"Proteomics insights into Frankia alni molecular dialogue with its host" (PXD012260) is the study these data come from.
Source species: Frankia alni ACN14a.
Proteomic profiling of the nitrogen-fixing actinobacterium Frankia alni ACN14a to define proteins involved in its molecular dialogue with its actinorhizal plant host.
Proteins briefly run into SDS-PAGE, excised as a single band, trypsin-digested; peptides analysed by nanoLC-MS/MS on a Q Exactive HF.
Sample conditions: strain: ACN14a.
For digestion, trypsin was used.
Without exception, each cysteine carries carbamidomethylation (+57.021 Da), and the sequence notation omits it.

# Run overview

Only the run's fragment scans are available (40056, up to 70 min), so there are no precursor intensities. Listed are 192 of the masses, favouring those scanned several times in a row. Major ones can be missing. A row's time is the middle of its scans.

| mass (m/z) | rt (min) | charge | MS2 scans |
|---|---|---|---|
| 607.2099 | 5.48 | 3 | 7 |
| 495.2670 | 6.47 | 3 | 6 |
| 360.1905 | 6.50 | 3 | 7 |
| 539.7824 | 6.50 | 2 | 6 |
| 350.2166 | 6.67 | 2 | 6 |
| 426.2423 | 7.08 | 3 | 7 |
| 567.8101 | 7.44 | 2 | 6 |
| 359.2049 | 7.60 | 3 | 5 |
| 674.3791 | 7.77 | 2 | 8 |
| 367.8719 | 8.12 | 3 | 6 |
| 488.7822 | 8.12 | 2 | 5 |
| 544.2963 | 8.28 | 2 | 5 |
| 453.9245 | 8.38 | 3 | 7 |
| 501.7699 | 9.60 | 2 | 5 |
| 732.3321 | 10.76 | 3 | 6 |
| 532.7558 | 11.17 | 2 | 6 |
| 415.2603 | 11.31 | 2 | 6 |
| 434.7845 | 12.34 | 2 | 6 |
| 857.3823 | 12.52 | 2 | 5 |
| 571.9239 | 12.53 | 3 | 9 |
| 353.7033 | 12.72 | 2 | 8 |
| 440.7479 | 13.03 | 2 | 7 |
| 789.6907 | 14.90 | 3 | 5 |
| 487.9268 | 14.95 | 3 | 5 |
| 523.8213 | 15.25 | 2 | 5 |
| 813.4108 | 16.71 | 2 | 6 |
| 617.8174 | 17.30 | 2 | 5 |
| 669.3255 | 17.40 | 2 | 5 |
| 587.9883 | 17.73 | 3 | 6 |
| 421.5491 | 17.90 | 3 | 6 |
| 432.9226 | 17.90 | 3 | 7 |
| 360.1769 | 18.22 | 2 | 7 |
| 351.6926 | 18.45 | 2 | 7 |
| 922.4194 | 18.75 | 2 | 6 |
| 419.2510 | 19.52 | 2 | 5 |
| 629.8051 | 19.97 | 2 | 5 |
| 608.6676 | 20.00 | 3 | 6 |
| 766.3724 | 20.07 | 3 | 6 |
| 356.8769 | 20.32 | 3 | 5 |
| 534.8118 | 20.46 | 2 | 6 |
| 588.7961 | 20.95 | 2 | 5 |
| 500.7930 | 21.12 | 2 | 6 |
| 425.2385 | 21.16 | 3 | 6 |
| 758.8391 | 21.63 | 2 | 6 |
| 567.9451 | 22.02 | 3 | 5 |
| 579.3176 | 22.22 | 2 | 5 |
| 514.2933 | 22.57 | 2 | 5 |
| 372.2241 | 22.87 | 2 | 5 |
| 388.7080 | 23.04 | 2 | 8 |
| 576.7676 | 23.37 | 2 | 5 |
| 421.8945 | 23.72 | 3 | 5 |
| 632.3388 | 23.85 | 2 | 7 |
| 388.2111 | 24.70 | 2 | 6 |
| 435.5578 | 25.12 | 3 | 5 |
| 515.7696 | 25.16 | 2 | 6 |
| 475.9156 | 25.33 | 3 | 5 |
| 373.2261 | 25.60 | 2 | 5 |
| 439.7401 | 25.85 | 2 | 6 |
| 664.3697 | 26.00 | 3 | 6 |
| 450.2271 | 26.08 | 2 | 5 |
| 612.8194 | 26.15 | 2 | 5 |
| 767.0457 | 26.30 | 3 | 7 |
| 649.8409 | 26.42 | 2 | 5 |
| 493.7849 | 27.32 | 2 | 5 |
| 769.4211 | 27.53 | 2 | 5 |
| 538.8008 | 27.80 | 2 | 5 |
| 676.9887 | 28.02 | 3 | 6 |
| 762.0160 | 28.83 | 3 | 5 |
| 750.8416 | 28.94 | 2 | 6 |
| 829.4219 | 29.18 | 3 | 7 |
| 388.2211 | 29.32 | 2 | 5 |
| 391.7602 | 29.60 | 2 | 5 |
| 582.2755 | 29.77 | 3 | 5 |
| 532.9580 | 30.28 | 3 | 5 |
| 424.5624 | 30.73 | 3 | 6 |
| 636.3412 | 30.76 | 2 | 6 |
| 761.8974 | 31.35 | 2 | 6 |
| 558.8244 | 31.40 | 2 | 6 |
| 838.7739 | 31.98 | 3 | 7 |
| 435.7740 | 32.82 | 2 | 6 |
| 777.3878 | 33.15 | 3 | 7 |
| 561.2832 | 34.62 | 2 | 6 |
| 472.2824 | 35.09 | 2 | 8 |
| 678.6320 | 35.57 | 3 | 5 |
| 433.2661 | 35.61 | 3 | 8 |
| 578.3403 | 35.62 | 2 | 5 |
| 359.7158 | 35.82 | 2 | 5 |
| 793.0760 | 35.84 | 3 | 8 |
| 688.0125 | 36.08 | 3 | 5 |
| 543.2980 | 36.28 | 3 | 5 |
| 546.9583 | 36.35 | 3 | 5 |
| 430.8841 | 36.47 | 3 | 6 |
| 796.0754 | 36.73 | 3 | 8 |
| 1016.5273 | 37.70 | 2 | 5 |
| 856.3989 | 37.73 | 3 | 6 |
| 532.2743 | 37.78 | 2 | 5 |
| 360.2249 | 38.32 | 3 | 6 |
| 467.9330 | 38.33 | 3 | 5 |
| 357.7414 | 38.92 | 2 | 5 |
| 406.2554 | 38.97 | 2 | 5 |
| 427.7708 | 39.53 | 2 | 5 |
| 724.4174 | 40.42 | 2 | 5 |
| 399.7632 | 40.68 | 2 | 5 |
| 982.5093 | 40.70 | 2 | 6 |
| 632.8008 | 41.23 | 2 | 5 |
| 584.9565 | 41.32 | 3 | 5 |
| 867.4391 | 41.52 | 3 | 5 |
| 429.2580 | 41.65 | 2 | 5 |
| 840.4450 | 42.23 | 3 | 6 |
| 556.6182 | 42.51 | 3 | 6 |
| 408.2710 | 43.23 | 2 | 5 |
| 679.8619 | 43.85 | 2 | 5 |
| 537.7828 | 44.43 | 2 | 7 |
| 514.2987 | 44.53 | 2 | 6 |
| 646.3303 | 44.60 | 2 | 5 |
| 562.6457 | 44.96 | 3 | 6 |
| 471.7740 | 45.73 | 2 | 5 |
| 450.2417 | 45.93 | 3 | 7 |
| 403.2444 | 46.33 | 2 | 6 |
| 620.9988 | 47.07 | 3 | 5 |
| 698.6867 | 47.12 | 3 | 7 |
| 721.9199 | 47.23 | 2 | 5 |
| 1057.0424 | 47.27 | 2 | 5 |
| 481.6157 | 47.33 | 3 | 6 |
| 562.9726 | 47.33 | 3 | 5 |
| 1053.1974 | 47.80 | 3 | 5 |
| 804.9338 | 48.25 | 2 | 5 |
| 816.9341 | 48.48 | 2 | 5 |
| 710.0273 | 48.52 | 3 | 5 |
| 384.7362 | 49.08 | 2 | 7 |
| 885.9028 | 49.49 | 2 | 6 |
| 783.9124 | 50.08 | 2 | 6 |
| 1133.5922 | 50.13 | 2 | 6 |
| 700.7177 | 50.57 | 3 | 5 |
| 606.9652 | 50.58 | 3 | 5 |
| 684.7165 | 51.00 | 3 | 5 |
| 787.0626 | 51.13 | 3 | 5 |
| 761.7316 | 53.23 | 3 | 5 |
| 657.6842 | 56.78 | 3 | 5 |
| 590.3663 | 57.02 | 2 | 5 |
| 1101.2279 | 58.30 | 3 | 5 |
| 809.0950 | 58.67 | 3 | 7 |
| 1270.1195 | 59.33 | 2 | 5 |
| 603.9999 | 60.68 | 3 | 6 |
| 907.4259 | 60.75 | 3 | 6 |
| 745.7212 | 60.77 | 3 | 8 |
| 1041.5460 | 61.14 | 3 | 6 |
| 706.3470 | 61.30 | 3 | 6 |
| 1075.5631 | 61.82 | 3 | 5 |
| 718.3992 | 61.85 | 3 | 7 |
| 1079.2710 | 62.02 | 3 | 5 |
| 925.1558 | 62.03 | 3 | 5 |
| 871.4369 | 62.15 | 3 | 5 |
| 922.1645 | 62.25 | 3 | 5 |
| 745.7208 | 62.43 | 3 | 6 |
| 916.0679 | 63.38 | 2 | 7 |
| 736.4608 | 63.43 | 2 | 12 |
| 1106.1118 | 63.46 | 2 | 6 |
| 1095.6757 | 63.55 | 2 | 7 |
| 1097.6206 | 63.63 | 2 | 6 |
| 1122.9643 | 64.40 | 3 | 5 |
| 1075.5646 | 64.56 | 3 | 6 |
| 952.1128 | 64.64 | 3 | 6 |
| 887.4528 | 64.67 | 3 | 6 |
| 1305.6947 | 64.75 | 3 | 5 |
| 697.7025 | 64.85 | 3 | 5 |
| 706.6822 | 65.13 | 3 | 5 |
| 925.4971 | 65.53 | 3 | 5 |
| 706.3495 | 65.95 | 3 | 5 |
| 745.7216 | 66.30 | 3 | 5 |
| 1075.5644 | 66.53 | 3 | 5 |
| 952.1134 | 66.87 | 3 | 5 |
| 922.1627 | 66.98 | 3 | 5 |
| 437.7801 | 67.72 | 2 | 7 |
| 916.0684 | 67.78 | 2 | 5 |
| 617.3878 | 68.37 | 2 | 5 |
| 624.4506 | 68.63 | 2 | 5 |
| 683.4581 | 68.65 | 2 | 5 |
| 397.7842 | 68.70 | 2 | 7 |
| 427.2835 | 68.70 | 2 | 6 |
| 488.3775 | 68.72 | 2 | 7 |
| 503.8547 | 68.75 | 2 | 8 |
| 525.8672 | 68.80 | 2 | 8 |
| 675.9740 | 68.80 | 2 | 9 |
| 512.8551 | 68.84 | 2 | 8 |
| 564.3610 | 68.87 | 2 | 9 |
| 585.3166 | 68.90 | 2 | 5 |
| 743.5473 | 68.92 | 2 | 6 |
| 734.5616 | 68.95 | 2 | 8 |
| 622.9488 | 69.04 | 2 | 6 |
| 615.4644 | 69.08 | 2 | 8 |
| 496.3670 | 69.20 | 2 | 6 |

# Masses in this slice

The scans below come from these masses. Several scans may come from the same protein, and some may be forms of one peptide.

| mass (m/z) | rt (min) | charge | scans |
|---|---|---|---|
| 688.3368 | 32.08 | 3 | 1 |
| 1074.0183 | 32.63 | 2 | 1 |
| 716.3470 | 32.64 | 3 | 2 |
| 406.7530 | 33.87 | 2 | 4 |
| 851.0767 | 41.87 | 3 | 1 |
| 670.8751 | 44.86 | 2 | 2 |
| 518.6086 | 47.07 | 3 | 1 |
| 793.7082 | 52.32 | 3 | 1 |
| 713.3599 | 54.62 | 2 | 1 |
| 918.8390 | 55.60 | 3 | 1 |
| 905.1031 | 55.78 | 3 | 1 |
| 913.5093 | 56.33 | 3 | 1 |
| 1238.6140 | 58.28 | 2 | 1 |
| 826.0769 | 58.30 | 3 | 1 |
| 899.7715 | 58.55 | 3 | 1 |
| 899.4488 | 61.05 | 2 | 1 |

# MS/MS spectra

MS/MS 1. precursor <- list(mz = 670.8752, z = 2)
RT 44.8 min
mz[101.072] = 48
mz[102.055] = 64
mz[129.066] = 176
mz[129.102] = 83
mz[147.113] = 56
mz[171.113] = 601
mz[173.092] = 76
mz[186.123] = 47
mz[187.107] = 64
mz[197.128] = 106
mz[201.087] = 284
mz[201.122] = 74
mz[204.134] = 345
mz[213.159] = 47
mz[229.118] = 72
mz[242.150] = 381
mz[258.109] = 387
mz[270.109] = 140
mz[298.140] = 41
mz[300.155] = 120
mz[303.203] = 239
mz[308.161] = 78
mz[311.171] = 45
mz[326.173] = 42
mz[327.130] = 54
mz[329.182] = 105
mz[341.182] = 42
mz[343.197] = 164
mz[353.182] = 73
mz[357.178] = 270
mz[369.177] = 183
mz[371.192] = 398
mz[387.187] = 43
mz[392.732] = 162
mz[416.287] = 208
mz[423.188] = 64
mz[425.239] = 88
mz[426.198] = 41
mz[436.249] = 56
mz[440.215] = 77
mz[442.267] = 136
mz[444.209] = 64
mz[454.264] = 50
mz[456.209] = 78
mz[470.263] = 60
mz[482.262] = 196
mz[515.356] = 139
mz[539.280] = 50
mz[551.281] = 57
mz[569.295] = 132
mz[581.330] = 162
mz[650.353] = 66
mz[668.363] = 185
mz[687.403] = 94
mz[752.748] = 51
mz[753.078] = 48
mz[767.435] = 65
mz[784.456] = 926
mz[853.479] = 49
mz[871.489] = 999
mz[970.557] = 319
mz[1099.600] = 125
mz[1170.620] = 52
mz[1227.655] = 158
Best candidate: IGAEVSPGDVLVGK
Confidence in the match: secure
Peak annotations:
m/z 871.489: y9
m/z 784.456: y8
m/z 171.113: b2
m/z 371.192: b4
m/z 258.109: int(GAE)
m/z 242.150: b3
m/z 204.134: y2
m/z 970.557: y10
m/z 201.087: int(AE)
m/z 357.178: int(GAEV)
m/z 303.203: y3
m/z 416.287: y4
m/z 482.262: int(PGDVL)
m/z 369.177: int(PGDV)
m/z 129.066: int(GA)
m/z 343.197: a4
m/z 392.732: y8(2+)
m/z 581.330: int(PGDVLV)
m/z 1227.655: y13
m/z 270.109: int(PGD)
m/z 515.356: y5
m/z 442.267: a5
m/z 1099.600: y11
m/z 300.155: int(AEV)
m/z 687.403: y7
m/z 129.102: y1-18
m/z 173.092: int(AE-28)
m/z 201.122: int(EV-28)
m/z 353.182: b4-18
m/z 229.118: int(EV)
m/z 767.435: y8-17
m/z 102.055: immonium E
m/z 187.107: y2-17
m/z 470.263: b5
m/z 436.249: y9(2+)
m/z 147.113: y1
m/z 539.280: b6-18
m/z 853.479: y9-18
m/z 101.072: int(GA-28)
m/z 186.123: y2-18
m/z 213.159: int(VL)
m/z 387.187: int(AEVS)
m/z 341.182: int(VSPG)

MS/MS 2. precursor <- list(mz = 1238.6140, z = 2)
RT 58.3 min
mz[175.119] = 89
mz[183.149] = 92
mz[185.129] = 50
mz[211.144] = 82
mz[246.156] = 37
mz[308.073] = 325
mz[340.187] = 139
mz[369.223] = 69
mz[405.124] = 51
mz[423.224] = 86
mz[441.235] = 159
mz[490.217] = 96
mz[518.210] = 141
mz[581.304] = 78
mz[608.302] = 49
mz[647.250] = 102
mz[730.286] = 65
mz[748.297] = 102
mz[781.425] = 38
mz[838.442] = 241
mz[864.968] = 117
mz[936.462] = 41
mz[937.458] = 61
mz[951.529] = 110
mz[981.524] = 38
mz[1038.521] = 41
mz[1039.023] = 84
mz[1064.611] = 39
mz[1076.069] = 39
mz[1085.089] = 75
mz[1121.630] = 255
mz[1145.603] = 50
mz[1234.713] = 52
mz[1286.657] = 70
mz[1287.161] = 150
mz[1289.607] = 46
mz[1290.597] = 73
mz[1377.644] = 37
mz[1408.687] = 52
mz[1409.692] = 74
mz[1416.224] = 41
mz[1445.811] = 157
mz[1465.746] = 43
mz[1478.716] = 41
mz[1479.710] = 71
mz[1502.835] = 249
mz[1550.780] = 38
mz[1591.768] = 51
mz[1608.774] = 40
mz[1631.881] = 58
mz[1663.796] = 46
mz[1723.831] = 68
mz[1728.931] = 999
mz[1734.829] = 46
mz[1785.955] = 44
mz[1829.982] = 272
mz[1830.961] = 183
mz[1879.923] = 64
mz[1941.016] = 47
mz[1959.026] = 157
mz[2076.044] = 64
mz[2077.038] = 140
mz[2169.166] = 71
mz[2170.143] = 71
Best candidate: M(ox)CPIETPEGPNIGLIGSLSTFAR
Confidence in the match: secure
Peak annotations:
m/z 1728.931: y17
m/z 308.073: b2
m/z 1829.982: y18
m/z 1121.630: y11
m/z 1502.835: y15
m/z 838.442: y8
m/z 441.235: int(PIET)
m/z 1445.811: y14
m/z 1959.026: y19
m/z 518.210: b4
m/z 340.187: int(PIE)
m/z 864.968: y17(2+)
m/z 951.529: y9
m/z 647.250: b5
m/z 748.297: b6
m/z 490.217: a4
m/z 183.149: int(PI-28)
m/z 175.119: y1
m/z 211.144: int(PI)
m/z 581.304: y5
m/z 1085.089: y21(2+)
m/z 2169.166: y21
m/z 730.286: b6-18
m/z 1631.881: y16
m/z 1234.713: y12
m/z 405.124: b3
m/z 608.302: int(PEGPNI)
m/z 1941.016: y19-18
m/z 1076.069: y21-18(2+)
m/z 1064.611: y10
m/z 781.425: y7
m/z 246.156: y2

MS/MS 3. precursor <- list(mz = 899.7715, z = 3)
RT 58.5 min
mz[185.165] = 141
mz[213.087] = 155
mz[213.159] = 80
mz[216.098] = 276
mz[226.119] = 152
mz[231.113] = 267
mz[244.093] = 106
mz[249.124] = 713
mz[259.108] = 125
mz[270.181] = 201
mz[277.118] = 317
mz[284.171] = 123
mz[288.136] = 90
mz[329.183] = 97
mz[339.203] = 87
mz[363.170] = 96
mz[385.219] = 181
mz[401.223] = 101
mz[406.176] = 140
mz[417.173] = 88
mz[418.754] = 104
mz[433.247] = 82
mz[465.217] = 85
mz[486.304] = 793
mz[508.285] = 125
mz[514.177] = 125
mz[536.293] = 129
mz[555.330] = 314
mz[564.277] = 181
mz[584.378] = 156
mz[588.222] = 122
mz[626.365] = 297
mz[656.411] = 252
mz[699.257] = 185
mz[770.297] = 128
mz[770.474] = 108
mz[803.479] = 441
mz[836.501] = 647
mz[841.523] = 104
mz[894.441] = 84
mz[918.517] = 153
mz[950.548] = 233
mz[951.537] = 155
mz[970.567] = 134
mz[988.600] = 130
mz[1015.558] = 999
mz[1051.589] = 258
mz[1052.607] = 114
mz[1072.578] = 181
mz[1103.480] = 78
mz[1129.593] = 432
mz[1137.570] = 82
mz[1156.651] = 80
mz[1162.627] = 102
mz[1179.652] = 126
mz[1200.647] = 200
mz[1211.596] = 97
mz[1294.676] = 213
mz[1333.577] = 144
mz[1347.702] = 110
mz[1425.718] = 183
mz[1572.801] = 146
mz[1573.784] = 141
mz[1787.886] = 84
Best candidate: EFFGTSQLSQFMDQTNPLAGLTHK
Confidence in the match: secure
Peak annotations:
m/z 249.124: a2
m/z 836.501: y8
m/z 277.118: b2
m/z 555.330: y5
m/z 626.365: y6
m/z 1051.589: y10
m/z 950.548: y9
m/z 1294.676: y12
m/z 1425.718: y13
m/z 385.219: y3
m/z 1572.801: y14
m/z 406.176: b3-18
m/z 1179.652: y11
m/z 259.108: b2-18
m/z 284.171: y2
m/z 418.754: y8(2+)
m/z 1162.627: y11-17
m/z 329.183: int(SQL)
m/z 363.170: int(SQF)
m/z 339.203: int(PLAG)
m/z 1787.886: y16
m/z 894.441: y16(2+)
m/z 1137.570: y21(2+)

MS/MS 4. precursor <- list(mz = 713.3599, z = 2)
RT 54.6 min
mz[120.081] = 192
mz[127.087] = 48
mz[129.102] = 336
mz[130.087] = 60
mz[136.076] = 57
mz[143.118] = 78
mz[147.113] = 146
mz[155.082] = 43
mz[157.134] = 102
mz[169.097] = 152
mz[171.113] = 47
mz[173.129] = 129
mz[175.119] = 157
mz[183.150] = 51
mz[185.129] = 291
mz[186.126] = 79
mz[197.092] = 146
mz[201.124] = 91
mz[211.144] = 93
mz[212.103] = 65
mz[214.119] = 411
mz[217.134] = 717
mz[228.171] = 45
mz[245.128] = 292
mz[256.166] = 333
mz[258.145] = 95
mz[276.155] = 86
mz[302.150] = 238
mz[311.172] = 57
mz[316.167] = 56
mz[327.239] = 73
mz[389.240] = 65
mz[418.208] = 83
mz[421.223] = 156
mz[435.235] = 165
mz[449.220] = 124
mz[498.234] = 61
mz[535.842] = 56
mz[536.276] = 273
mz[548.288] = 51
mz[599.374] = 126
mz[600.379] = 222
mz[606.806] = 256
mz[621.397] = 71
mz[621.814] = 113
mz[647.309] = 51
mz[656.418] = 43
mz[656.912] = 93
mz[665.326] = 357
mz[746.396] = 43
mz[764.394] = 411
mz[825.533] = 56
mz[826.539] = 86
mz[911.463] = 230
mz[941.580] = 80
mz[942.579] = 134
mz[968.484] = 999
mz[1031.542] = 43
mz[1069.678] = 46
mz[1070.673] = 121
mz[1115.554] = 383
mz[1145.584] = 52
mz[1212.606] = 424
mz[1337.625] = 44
Best candidate: VNPFGFVETPYR
Confidence in the match: secure
Peak annotations:
m/z 968.484: y8
m/z 217.134: int(PF-28)
m/z 1212.606: y10
m/z 214.119: b2
m/z 764.394: y6
m/z 1115.554: y9
m/z 665.326: y5
m/z 245.128: int(PF)
m/z 606.806: y10(2+)
m/z 302.150: int(PFG)
m/z 911.463: y7
m/z 120.081: immonium F
m/z 435.235: y3
m/z 175.119: y1
m/z 197.092: b2-17
m/z 449.220: int(PFGF)
m/z 418.208: y3-17
m/z 186.126: a2
m/z 212.103: int(NP)
m/z 498.234: b5-17
m/z 311.172: b3
m/z 136.076: immonium Y
m/z 548.288: int(PFGFV)
m/z 647.309: y5-18

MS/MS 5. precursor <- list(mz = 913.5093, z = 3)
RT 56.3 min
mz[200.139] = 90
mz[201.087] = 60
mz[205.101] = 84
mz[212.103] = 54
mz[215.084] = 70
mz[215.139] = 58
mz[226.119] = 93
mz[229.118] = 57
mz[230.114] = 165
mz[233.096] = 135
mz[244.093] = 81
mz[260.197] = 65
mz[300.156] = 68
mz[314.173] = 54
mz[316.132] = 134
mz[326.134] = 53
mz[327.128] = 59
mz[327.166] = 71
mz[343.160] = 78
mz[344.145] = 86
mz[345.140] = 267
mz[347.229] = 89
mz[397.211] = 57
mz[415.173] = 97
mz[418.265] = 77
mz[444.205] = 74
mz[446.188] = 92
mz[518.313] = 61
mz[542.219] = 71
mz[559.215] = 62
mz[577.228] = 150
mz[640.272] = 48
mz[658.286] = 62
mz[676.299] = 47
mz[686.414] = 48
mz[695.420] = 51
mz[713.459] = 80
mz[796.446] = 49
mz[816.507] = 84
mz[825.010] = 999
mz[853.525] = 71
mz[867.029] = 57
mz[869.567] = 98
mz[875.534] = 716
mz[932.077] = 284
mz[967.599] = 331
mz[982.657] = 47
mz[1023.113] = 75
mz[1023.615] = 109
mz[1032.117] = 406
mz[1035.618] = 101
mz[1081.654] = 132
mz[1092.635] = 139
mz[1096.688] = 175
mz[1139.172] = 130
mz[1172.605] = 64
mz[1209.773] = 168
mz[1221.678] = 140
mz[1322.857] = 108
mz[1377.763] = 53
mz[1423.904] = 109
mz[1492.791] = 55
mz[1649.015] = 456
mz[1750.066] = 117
Best candidate: MTTQDVEAITPQTLINIRPVVASIK
Confidence in the match: secure
Peak annotations:
m/z 825.010: y15(2+)
m/z 875.534: y16(2+)
m/z 1649.015: y15
m/z 1032.117: y19(2+)
m/z 967.599: y18(2+)
m/z 932.077: y17(2+)
m/z 345.140: int(TQD)
m/z 1096.688: y10
m/z 1209.773: y11
m/z 230.114: int(TQ)
m/z 577.228: b5
m/z 233.096: b2
m/z 316.132: b3-18
m/z 1081.654: y20(2+)
m/z 1139.172: y21(2+)
m/z 1750.066: y16
m/z 1023.615: y19-17(2+)
m/z 1423.904: y13
m/z 1322.857: y12
m/z 869.567: y8
m/z 226.119: int(PQ)
m/z 446.188: int(TTQD)
m/z 347.229: y3
m/z 344.145: int(DVE)
m/z 205.101: a2
m/z 816.507: y15-17(2+)
m/z 244.093: int(QD)
m/z 713.459: y7
m/z 343.160: int(QDV)
m/z 418.265: y4
m/z 1023.113: y19-18(2+)
m/z 327.166: int(TPQ)
m/z 215.084: b2-18
m/z 300.156: int(VEA)
m/z 260.197: y2
m/z 559.215: b5-18
m/z 658.286: b6-18
m/z 201.087: int(EA)
m/z 327.128: int(TQD-18)
m/z 215.139: int(IT)
m/z 229.118: int(VE)
m/z 867.029: y16-17(2+)
m/z 212.103: int(TQ-18)
m/z 314.173: int(EAI)
m/z 326.134: int(DVE-18)
m/z 676.299: b6

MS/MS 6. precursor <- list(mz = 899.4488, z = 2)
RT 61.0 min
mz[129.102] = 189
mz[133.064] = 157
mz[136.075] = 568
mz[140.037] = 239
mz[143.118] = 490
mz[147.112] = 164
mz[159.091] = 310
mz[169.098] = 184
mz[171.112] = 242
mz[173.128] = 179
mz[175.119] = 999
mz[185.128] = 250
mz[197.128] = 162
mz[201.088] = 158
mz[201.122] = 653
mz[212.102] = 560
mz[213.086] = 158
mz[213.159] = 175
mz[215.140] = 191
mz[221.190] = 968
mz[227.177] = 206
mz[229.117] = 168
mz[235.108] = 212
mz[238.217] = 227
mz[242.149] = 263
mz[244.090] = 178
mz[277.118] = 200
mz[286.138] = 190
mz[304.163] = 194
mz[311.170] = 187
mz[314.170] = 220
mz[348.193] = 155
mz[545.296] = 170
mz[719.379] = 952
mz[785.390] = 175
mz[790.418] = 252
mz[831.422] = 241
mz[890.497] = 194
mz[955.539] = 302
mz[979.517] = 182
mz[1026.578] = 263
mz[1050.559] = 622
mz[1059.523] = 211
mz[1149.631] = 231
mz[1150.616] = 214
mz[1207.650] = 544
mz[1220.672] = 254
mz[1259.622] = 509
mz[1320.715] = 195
Best candidate: DIPNVAEEVLADLDER
Confidence in the match: probable
Peak annotations:
m/z 175.119: y1
m/z 201.122: a2
m/z 1259.622: y11
m/z 831.422: y7
m/z 1059.523: y9
m/z 304.163: y2
m/z 311.170: int(PNV)
m/z 785.390: y14(2+)
m/z 229.117: b2

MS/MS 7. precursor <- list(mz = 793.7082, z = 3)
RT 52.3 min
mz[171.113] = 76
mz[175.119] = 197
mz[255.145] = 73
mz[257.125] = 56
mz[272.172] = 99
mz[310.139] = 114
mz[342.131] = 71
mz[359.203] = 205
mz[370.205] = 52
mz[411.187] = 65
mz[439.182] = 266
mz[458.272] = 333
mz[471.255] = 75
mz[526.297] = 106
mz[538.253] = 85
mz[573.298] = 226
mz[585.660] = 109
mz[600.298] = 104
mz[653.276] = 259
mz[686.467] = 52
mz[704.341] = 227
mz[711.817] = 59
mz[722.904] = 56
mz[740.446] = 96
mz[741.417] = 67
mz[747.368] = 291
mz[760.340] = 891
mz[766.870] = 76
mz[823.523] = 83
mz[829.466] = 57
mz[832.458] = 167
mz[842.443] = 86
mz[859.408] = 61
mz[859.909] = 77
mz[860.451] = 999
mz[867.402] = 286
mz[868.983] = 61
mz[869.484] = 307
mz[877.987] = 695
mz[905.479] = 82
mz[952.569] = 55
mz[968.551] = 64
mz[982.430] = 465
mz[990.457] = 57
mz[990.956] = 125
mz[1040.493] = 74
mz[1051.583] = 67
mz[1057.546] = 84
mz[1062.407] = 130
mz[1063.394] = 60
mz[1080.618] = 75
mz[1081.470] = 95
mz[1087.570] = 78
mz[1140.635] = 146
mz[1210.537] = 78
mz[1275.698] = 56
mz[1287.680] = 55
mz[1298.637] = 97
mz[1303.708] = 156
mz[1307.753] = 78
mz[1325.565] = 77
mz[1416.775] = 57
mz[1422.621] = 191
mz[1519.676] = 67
Best candidate: KGGEVEFIPPDEVDYMDVSPR
Confidence in the match: secure
Peak annotations:
m/z 860.451: b8
m/z 760.340: y13(2+)
m/z 982.430: y8
m/z 458.272: y4
m/z 747.368: b7
m/z 867.402: y7
m/z 439.182: int(PPDE)
m/z 653.276: int(PPDEVD)
m/z 704.341: y6
m/z 573.298: y5
m/z 359.203: y3
m/z 175.119: y1
m/z 1422.621: y12
m/z 832.458: a8
m/z 310.139: int(PPD)
m/z 600.298: b6
m/z 272.172: y2
m/z 1298.637: b12
m/z 842.443: b8-18
m/z 538.253: int(PPDEV)
m/z 1210.537: y10
m/z 1325.565: y11
m/z 471.255: b5
m/z 255.145: y2-17
m/z 342.131: int(PDE)
m/z 1519.676: y13
m/z 711.817: y12(2+)

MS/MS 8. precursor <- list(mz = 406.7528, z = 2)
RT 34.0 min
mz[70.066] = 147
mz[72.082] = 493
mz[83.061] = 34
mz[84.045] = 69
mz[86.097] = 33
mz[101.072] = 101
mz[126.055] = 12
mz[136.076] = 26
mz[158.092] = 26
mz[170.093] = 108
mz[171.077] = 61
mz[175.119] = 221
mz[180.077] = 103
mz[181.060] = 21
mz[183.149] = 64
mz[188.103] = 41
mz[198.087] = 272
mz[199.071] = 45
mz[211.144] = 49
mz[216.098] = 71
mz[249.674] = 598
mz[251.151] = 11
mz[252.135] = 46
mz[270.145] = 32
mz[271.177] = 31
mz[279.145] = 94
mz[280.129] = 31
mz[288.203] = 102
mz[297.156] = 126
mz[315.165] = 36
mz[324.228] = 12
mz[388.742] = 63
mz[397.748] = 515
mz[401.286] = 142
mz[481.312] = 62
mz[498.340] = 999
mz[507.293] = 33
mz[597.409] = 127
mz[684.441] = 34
Best candidate: QSVPLLR
Confidence in the match: secure
Peak annotations:
m/z 498.340: y4
m/z 249.674: y4(2+)
m/z 397.748: precursor-18(2+)
m/z 72.082: immonium V
m/z 198.087: b2-18
m/z 175.119: y1
m/z 70.066: immonium P
m/z 401.286: y3
m/z 597.409: y5
m/z 297.156: b3-18
m/z 288.203: y2
m/z 101.072: a1
m/z 216.098: b2
m/z 84.045: immonium Q-17
m/z 183.149: int(PL-28)
m/z 481.312: y4-17
m/z 211.144: int(PL)
m/z 199.071: b2-17
m/z 188.103: a2
m/z 315.165: b3
m/z 684.441: y6
m/z 507.293: b5-18
m/z 86.097: immonium L/I
m/z 271.177: y2-17
m/z 158.092: y1-17
m/z 324.228: int(PLL)

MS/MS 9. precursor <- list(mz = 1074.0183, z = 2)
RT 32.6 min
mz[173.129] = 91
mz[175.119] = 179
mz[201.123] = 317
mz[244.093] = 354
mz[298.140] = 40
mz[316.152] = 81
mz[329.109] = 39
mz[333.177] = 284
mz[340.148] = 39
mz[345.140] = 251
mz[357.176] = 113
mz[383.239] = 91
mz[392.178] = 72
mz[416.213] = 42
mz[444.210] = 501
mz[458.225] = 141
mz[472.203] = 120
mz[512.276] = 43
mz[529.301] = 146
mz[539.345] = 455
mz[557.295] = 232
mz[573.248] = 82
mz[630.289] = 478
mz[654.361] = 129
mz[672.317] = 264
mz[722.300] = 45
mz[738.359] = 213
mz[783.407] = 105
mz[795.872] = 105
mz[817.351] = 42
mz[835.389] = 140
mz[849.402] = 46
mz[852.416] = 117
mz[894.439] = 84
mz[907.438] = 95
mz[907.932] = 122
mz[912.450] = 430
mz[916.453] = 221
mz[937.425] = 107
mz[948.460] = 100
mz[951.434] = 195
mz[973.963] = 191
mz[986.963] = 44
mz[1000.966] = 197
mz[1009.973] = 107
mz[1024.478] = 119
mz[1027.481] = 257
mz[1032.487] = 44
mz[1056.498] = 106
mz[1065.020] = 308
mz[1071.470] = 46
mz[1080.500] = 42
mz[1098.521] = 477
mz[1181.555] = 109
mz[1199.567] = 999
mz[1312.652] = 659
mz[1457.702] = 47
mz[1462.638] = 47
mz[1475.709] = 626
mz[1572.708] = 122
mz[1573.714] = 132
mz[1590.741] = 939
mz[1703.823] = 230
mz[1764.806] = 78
Best candidate: VTDQIDYLTADEEDRHVK
Confidence in the match: secure
Peak annotations:
m/z 1199.567: y10
m/z 1590.741: y13
m/z 1312.652: y11
m/z 1475.709: y12
m/z 444.210: b4
m/z 1098.521: y9
m/z 539.345: y4
m/z 912.450: y7
m/z 244.093: int(DQ)
m/z 201.123: b2
m/z 1065.020: precursor-18(2+)
m/z 672.317: b6
m/z 1027.481: y8
m/z 345.140: int(TDQ)
m/z 557.295: b5
m/z 1703.823: y14
m/z 916.453: y15(2+)
m/z 738.359: y12(2+)
m/z 1000.966: b17(2+)
m/z 951.434: b16(2+)
m/z 973.963: y16(2+)
m/z 529.301: a5
m/z 458.225: int(TDQI)
m/z 835.389: b7
m/z 1573.714: y13-17
m/z 654.361: y5
m/z 1572.708: y13-18
m/z 907.932: y15-17(2+)
m/z 472.203: int(DQID)
m/z 1024.478: y17(2+)
m/z 852.416: y14(2+)
m/z 357.176: int(DQI)
m/z 1181.555: y10-18
m/z 783.407: y6
m/z 795.872: y13(2+)
m/z 948.460: b8
m/z 907.438: y15-18(2+)
m/z 383.239: y3
m/z 173.129: a2
m/z 894.439: y7-18
m/z 316.152: b3
m/z 1764.806: b15
m/z 1457.702: y12-18
m/z 1032.487: b9-17
m/z 416.213: a4
m/z 1080.500: y9-18
m/z 298.140: b3-18

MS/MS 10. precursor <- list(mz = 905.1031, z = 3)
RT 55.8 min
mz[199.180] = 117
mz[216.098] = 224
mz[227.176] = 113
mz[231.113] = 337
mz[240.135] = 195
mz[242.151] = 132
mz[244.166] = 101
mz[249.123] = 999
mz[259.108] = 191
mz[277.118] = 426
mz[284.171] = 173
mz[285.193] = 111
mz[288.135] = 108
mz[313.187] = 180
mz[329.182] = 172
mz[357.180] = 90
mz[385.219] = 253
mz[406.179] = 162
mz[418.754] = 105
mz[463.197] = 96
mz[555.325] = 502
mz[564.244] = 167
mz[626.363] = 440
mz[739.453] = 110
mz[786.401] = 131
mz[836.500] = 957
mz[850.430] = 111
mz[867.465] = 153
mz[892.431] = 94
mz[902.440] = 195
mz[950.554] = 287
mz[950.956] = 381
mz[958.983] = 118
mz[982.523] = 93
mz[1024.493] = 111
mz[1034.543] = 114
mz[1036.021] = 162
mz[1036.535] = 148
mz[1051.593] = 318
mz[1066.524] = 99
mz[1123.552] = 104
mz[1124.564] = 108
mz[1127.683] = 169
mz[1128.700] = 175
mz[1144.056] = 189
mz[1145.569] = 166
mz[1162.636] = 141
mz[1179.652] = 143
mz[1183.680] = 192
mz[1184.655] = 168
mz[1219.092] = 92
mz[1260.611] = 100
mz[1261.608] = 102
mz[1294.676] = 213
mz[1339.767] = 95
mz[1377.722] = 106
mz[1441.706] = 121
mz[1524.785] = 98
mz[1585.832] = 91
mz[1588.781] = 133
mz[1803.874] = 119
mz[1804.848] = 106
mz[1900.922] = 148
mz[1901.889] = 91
Against scan 3, this peptide measures about 15.99 Da heavier. The peaks in common include scan 3's y5, y6, y8, y8(2+), y9, y10, y11 and y12. Shifted by that mass, divided by the ion's charge: that scan's y13 to 1441.706, y14 to 1588.781, y16 to 1803.874, y16(2+) to 902.440, y21(2+) to 1145.569.
Best candidate: EFFGTSQLSQFM(ox)DQTNPLAGLTHK
Confidence in the match: secure
Peak annotations:
m/z 249.123: a2
m/z 836.500: y8
m/z 555.325: y5
m/z 626.363: y6
m/z 277.118: b2
m/z 1051.593: y10
m/z 950.554: y9
m/z 385.219: y3
m/z 216.098: int(SQ)
m/z 1294.676: y12
m/z 902.440: y16(2+)
m/z 259.108: b2-18
m/z 284.171: y2
m/z 329.182: int(SQL)
m/z 564.244: b5-18
m/z 1145.569: y21(2+)
m/z 406.179: b3-18
m/z 1179.652: y11
m/z 1162.636: y11-17
m/z 1588.781: y14
m/z 242.151: int(QL)
m/z 1441.706: y13
m/z 1803.874: y16
m/z 958.983: y17(2+)
m/z 739.453: y7
m/z 1377.722: y13-64
m/z 418.754: y8(2+)
m/z 1066.524: y19(2+)
m/z 1524.785: y14-64
m/z 463.197: b4-18
m/z 892.431: b8-18
m/z 1219.092: y22(2+)

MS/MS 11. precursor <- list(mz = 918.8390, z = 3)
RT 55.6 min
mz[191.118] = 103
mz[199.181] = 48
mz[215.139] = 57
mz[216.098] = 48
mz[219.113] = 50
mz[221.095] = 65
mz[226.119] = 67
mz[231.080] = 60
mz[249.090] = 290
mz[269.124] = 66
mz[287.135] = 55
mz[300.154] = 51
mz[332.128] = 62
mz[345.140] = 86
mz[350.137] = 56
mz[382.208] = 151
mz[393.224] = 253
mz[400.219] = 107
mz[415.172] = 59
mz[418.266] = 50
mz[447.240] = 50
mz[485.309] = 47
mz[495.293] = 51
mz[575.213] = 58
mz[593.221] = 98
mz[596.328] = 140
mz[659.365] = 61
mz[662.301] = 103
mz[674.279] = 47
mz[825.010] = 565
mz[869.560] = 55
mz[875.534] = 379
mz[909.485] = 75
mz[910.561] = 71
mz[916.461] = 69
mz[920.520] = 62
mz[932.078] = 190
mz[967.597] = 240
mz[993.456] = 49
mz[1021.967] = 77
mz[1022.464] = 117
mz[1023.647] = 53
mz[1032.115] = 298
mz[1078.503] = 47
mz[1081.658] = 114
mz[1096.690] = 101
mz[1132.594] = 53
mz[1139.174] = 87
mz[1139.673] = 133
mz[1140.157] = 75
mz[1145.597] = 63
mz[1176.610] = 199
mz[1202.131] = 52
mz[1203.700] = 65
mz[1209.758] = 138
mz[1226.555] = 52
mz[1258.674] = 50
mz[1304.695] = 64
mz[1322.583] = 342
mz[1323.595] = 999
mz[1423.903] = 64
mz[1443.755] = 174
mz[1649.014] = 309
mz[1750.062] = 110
Relative to scan 5, the neutral mass is about 15.99 Da heavier. The peaks in common include scan 5's y15(2+), y16, y16(2+), y17(2+), y18(2+), y19(2+), y20(2+) and y21(2+). Shifted by that mass: scan 5's b2 to 249.090, b5 to 593.221.
Best candidate: M(ox)TTQDVEAITPQTLINIRPVVASIK
Confidence in the match: secure
Peak annotations:
m/z 825.010: y15(2+)
m/z 875.534: y16(2+)
m/z 1649.014: y15
m/z 1032.115: y19(2+)
m/z 249.090: b2
m/z 967.597: y18(2+)
m/z 932.078: y17(2+)
m/z 1209.758: y11
m/z 1139.673: y21(2+) 13C
m/z 1081.658: y20(2+)
m/z 1750.062: y16
m/z 1096.690: y10
m/z 593.221: b5
m/z 1139.174: y21(2+)
m/z 345.140: int(TQD)
m/z 226.119: int(PQ)
m/z 221.095: a2
m/z 1423.903: y13
m/z 1304.695: b24(2+)
m/z 332.128: b3-18
m/z 231.080: b2-18
m/z 575.213: b5-18
m/z 215.139: int(IT)
m/z 350.137: b3
m/z 869.560: y8
m/z 300.154: int(VEA)
m/z 418.266: y4
m/z 674.279: b6-18

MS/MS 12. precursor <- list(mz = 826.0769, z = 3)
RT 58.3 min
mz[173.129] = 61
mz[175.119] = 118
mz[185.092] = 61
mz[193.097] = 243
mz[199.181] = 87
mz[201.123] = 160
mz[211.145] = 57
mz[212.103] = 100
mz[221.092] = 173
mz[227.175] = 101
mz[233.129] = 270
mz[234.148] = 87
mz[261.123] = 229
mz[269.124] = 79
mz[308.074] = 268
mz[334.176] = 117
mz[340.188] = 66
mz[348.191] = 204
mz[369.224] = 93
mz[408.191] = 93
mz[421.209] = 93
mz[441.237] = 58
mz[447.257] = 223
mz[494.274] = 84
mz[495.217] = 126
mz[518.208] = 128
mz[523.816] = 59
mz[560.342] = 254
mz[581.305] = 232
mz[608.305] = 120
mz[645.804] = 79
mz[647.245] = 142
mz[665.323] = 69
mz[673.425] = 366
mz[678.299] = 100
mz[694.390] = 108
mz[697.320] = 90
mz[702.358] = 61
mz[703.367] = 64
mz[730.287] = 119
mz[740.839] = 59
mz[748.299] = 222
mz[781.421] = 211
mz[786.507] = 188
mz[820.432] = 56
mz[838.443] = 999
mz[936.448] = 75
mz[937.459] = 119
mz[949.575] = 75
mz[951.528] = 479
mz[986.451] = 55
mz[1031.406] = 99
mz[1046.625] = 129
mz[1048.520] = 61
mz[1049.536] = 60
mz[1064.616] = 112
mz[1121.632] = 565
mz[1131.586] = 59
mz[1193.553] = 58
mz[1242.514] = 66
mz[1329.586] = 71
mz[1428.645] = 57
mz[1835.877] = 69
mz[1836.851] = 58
Same neutral mass as scan 2, in a different charge state and at about the same time. The peaks in common include scan 2's b6, y1, y5, y7, y8, y9, y10 and y11.
Best candidate: M(ox)CPIETPEGPNIGLIGSLSTFAR
Confidence in the match: secure
Peak annotations:
m/z 838.443: y8
m/z 1121.632: y11
m/z 951.528: y9
m/z 308.074: b2
m/z 581.305: y5
m/z 748.299: b6
m/z 781.421: y7
m/z 201.123: int(SL)
m/z 518.208: b4
m/z 495.217: int(PEGPN)
m/z 608.305: int(PEGPNI)
m/z 730.287: b6-18
m/z 175.119: y1
m/z 1064.616: y10
m/z 694.390: y6
m/z 227.175: int(LI)
m/z 212.103: int(PN)
m/z 199.181: int(LI-28)
m/z 494.274: y4
m/z 269.124: int(GPN)
m/z 1242.514: b11
m/z 340.188: int(PIE)
m/z 173.129: int(SL-28)
m/z 441.237: int(PIET)
m/z 211.145: int(PI)
m/z 820.432: y8-18

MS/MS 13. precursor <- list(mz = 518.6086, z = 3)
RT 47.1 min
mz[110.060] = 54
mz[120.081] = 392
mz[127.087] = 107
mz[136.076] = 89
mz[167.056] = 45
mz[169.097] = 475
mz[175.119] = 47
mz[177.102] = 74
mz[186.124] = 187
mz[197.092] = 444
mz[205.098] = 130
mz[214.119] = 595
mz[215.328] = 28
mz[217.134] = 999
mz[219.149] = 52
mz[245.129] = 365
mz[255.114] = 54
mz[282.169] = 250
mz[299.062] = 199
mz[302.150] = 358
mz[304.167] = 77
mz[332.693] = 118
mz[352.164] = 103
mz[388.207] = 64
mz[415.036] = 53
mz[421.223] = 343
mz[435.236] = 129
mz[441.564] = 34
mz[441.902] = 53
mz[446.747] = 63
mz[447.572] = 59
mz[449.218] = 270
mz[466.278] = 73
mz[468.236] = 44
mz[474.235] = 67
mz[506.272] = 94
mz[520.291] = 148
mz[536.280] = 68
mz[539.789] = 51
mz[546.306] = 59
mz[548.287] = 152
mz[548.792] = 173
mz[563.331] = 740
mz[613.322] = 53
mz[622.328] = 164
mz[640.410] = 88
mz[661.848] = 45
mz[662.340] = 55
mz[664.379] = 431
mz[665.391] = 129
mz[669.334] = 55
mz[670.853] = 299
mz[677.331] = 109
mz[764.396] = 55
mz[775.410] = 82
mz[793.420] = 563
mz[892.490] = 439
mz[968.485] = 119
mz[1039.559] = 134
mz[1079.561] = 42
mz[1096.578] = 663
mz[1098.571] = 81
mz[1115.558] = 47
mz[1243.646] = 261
Relative to scan 4, the neutral mass is about 128.10 Da heavier. The peaks in common include that scan's b2. Moved by the same mass: scan 4's y3 to 563.331 (y4 here), y5 to 793.420 (y6 here), y6 to 892.490 (y7 here), y7 to 1039.559 (y8 here), y8 to 1096.578 (y9 here).
Best candidate: VNPFGFVETPYRK
Confidence in the match: secure
Peak annotations:
m/z 217.134: int(PF-28)
m/z 563.331: y4
m/z 1096.578: y9
m/z 214.119: b2
m/z 793.420: y6
m/z 197.092: b2-17
m/z 892.490: y7
m/z 664.379: y5
m/z 120.081: immonium F
m/z 245.129: int(PF)
m/z 302.150: int(PFG)
m/z 670.853: y11(2+)
m/z 449.218: int(PFGF)
m/z 1243.646: y10
m/z 282.169: y4(2+)
m/z 186.124: a2
m/z 548.792: y9(2+)
m/z 622.328: y10(2+)
m/z 548.287: int(PFGFV)
m/z 1039.559: y8
m/z 205.098: int(FG)
m/z 332.693: y5(2+)
m/z 677.331: int(PFGFVE)
m/z 352.164: int(FGF)
m/z 136.076: immonium Y
m/z 775.410: y6-18
m/z 304.167: int(GFV)
m/z 177.102: int(FG-28)
m/z 466.278: y3
m/z 388.207: y6-18(2+)
m/z 446.747: y7(2+)
m/z 447.572: y11(3+)
m/z 546.306: y4-17
m/z 613.322: y10-18(2+)
m/z 539.789: y9-18(2+)
m/z 661.848: y11-18(2+)
m/z 1079.561: y9-17

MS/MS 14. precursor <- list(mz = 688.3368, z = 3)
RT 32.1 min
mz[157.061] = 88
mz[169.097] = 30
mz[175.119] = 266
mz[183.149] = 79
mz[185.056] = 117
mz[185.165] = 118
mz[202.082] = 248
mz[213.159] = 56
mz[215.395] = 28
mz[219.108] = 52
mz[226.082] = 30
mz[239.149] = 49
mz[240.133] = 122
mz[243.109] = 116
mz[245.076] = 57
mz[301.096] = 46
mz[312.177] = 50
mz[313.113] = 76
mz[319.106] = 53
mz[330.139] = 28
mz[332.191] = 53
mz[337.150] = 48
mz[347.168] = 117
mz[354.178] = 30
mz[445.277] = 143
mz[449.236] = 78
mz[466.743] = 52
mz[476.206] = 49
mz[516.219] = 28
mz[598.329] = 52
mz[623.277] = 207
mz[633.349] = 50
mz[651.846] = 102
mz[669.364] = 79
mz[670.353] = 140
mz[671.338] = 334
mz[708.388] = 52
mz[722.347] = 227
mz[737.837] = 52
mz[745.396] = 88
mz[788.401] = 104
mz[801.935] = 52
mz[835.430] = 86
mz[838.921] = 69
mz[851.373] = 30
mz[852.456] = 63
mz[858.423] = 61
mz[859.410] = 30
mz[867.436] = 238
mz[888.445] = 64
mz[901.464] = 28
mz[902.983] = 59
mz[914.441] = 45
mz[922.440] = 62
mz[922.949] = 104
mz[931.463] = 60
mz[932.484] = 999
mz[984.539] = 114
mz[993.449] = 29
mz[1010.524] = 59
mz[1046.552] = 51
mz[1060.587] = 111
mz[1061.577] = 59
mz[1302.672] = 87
Best candidate: SNQGTCINQKPIVFEGDR
Confidence in the match: secure
Peak annotations:
m/z 932.484: y8
m/z 671.338: b12(2+)
m/z 175.119: y1
m/z 202.082: b2
m/z 867.436: y15(2+)
m/z 722.347: y6
m/z 623.277: y5
m/z 185.165: int(IV-28)
m/z 185.056: b2-17
m/z 347.168: y3
m/z 243.109: int(NQ)
m/z 1060.587: y9
m/z 922.949: y16-17(2+)
m/z 788.401: y13(2+)
m/z 651.846: y11(2+)
m/z 1302.672: y11
m/z 835.430: y7
m/z 313.113: b3-17
m/z 838.921: y14(2+)
m/z 858.423: y15-18(2+)
m/z 931.463: y16(2+)
m/z 213.159: int(IV)
m/z 319.106: int(GTC)
m/z 708.388: y12(2+)
m/z 466.743: y8(2+)
m/z 476.206: y4
m/z 301.096: int(GTC-18)
m/z 330.139: b3

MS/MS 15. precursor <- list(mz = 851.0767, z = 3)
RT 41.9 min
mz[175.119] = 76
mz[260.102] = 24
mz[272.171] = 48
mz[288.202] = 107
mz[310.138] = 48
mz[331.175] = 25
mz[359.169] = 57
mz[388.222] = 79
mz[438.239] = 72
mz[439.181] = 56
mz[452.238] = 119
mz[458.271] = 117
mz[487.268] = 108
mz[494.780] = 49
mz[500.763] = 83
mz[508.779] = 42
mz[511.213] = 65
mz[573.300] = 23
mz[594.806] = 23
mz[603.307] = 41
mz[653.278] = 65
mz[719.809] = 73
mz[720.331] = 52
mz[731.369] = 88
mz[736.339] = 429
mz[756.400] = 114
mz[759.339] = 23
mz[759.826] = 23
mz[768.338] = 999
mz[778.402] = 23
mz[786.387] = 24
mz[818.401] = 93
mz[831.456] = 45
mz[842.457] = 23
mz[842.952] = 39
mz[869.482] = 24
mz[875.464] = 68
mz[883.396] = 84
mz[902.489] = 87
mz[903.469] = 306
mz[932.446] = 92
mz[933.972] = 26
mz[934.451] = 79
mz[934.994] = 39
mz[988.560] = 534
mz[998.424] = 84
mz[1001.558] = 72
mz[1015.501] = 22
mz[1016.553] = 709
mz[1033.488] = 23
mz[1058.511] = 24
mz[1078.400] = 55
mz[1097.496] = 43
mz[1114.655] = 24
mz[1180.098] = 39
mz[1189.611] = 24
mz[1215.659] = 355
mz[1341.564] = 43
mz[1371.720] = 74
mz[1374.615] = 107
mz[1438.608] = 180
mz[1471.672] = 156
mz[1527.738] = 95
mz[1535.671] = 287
Compared with scan 7, this peptide measures about 172.11 Da heavier. Recurring here: scan 7's y1, y2, y4 and y5.
Best candidate: RKGGEVEFIPPDEVDYM(ox)DVSPR
Confidence in the match: secure
Peak annotations:
m/z 768.338: y13(2+)
m/z 1016.553: b9
m/z 988.560: a9
m/z 736.339: y13-64(2+)
m/z 903.469: b8
m/z 1535.671: y13
m/z 1438.608: y12
m/z 1471.672: y13-64
m/z 452.238: b8(2+)
m/z 458.271: y4
m/z 756.400: b7
m/z 1374.615: y12-64
m/z 883.396: y7
m/z 998.424: y8
m/z 175.119: y1
m/z 719.809: y12(2+)
m/z 653.278: int(PPDEVD)
m/z 439.181: int(PPDE)
m/z 720.331: y6
m/z 272.171: y2
m/z 310.138: int(PPD)
m/z 1097.496: y9
m/z 1341.564: y11
m/z 508.779: b9(2+)
m/z 1033.488: y9-64
m/z 759.339: y13-18(2+)
m/z 759.826: y13-17(2+)
m/z 573.300: y5
Likely interfering peptide: LDSSGGAIVASAAITPGSK (2+), giving y4 388.222, y9 831.456, y10 902.489, y11 1001.558

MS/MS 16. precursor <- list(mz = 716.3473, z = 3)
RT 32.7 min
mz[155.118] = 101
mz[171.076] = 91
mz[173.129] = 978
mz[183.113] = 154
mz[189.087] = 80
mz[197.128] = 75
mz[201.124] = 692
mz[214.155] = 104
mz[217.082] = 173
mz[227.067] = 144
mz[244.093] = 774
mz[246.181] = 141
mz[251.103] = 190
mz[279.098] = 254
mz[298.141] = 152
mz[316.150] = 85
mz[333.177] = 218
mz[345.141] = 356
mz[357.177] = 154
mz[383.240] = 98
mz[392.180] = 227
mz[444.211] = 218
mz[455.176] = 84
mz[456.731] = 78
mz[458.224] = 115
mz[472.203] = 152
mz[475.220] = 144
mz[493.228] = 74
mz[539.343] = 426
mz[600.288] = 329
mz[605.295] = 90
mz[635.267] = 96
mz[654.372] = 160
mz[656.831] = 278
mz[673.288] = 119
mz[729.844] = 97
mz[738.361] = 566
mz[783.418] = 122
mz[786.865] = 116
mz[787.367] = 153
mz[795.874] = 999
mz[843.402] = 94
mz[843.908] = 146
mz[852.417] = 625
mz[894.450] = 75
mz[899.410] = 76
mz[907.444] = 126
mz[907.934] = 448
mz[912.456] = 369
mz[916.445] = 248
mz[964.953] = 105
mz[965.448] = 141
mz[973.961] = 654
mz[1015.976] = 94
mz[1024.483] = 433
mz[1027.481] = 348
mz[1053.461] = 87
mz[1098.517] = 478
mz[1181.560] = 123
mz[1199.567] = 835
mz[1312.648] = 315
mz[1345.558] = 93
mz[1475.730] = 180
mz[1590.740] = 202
The same neutral mass as scan 9, at another charge and at about the same time. The peaks in common include scan 9's y12, y12(2+), y13, y13(2+), y14(2+), y15(2+), y16(2+) and y17(2+).
Best candidate: VTDQIDYLTADEEDRHVK
Confidence in the match: secure
Peak annotations:
m/z 795.874: y13(2+)
m/z 173.129: a2
m/z 1199.567: y10
m/z 244.093: int(DQ)
m/z 201.124: b2
m/z 973.961: y16(2+)
m/z 852.417: y14(2+)
m/z 738.361: y12(2+)
m/z 1098.517: y9
m/z 907.934: y15-17(2+)
m/z 1024.483: y17(2+)
m/z 539.343: y4
m/z 912.456: y7
m/z 345.141: int(TDQ)
m/z 1027.481: y8
m/z 600.288: y10(2+)
m/z 1312.648: y11
m/z 656.831: y11(2+)
m/z 279.098: int(DY)
m/z 916.445: y15(2+)
m/z 392.180: int(IDY)
m/z 444.211: b4
m/z 1590.740: y13
m/z 251.103: int(DY-28)
m/z 1475.730: y12
m/z 217.082: int(TD)
m/z 654.372: y5
m/z 357.177: int(DQI)
m/z 183.113: b2-18
m/z 787.367: y13-17(2+)
m/z 298.141: b3-18
m/z 472.203: int(DQID)
m/z 843.908: y14-17(2+)
m/z 246.181: y2
m/z 965.448: y16-17(2+)
m/z 907.444: y15-18(2+)
m/z 1181.560: y10-18
m/z 783.418: y6
m/z 786.865: y13-18(2+)
m/z 458.224: int(TDQI)
m/z 964.953: y16-18(2+)
m/z 383.240: y3
m/z 729.844: y12-17(2+)
m/z 1015.976: y17-17(2+)
m/z 843.402: y14-18(2+)
m/z 316.150: b3
m/z 189.087: int(TD-28)
m/z 456.731: y7(2+)
m/z 894.450: y7-18
m/z 493.228: int(DYLT)

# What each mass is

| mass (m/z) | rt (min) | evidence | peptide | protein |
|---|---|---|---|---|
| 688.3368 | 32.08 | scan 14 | SNQGTCINQKPIVFEGDR | rpoB |
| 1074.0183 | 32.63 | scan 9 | VTDQIDYLTADEEDRHVK | rpoB |
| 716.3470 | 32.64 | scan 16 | VTDQIDYLTADEEDRHVK | rpoB |
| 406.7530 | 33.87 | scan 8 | QSVPLLR | rpoB |
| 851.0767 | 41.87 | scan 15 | RKGGEVEFIPPDEVDYM(ox)DVSPR | rpoB |
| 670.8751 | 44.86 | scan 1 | IGAEVSPGDVLVGK | rpoB |
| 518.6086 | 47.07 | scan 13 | VNPFGFVETPYRK | rpoB |
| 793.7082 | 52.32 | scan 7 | KGGEVEFIPPDEVDYMDVSPR | rpoB |
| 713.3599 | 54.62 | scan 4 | VNPFGFVETPYR | rpoB |
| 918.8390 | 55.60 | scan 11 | M(ox)TTQDVEAITPQTLINIRPVVASIK | rpoB |
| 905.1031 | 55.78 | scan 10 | EFFGTSQLSQFM(ox)DQTNPLAGLTHK | rpoB |
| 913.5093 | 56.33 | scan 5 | MTTQDVEAITPQTLINIRPVVASIK | rpoB |
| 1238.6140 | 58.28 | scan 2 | M(ox)CPIETPEGPNIGLIGSLSTFAR | rpoB |
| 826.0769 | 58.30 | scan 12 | M(ox)CPIETPEGPNIGLIGSLSTFAR | rpoB |
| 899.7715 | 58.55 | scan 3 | EFFGTSQLSQFMDQTNPLAGLTHK | rpoB |
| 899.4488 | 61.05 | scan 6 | DIPNVAEEVLADLDER | rpoB |

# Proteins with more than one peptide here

- Scans 1, 2, 3, 4, 5, 6, 7, 8, 9, 10, 11, 12, 13, 14, 15 and 16: 12 peptides of DNA-directed RNA polymerase subunit beta (rpoB, Q0RRT0). These scans cover residues 370-418, 449-484, 490-507, 529-550, 580-586, 644-661, 738-753 and 758-771 of its 1141 residues.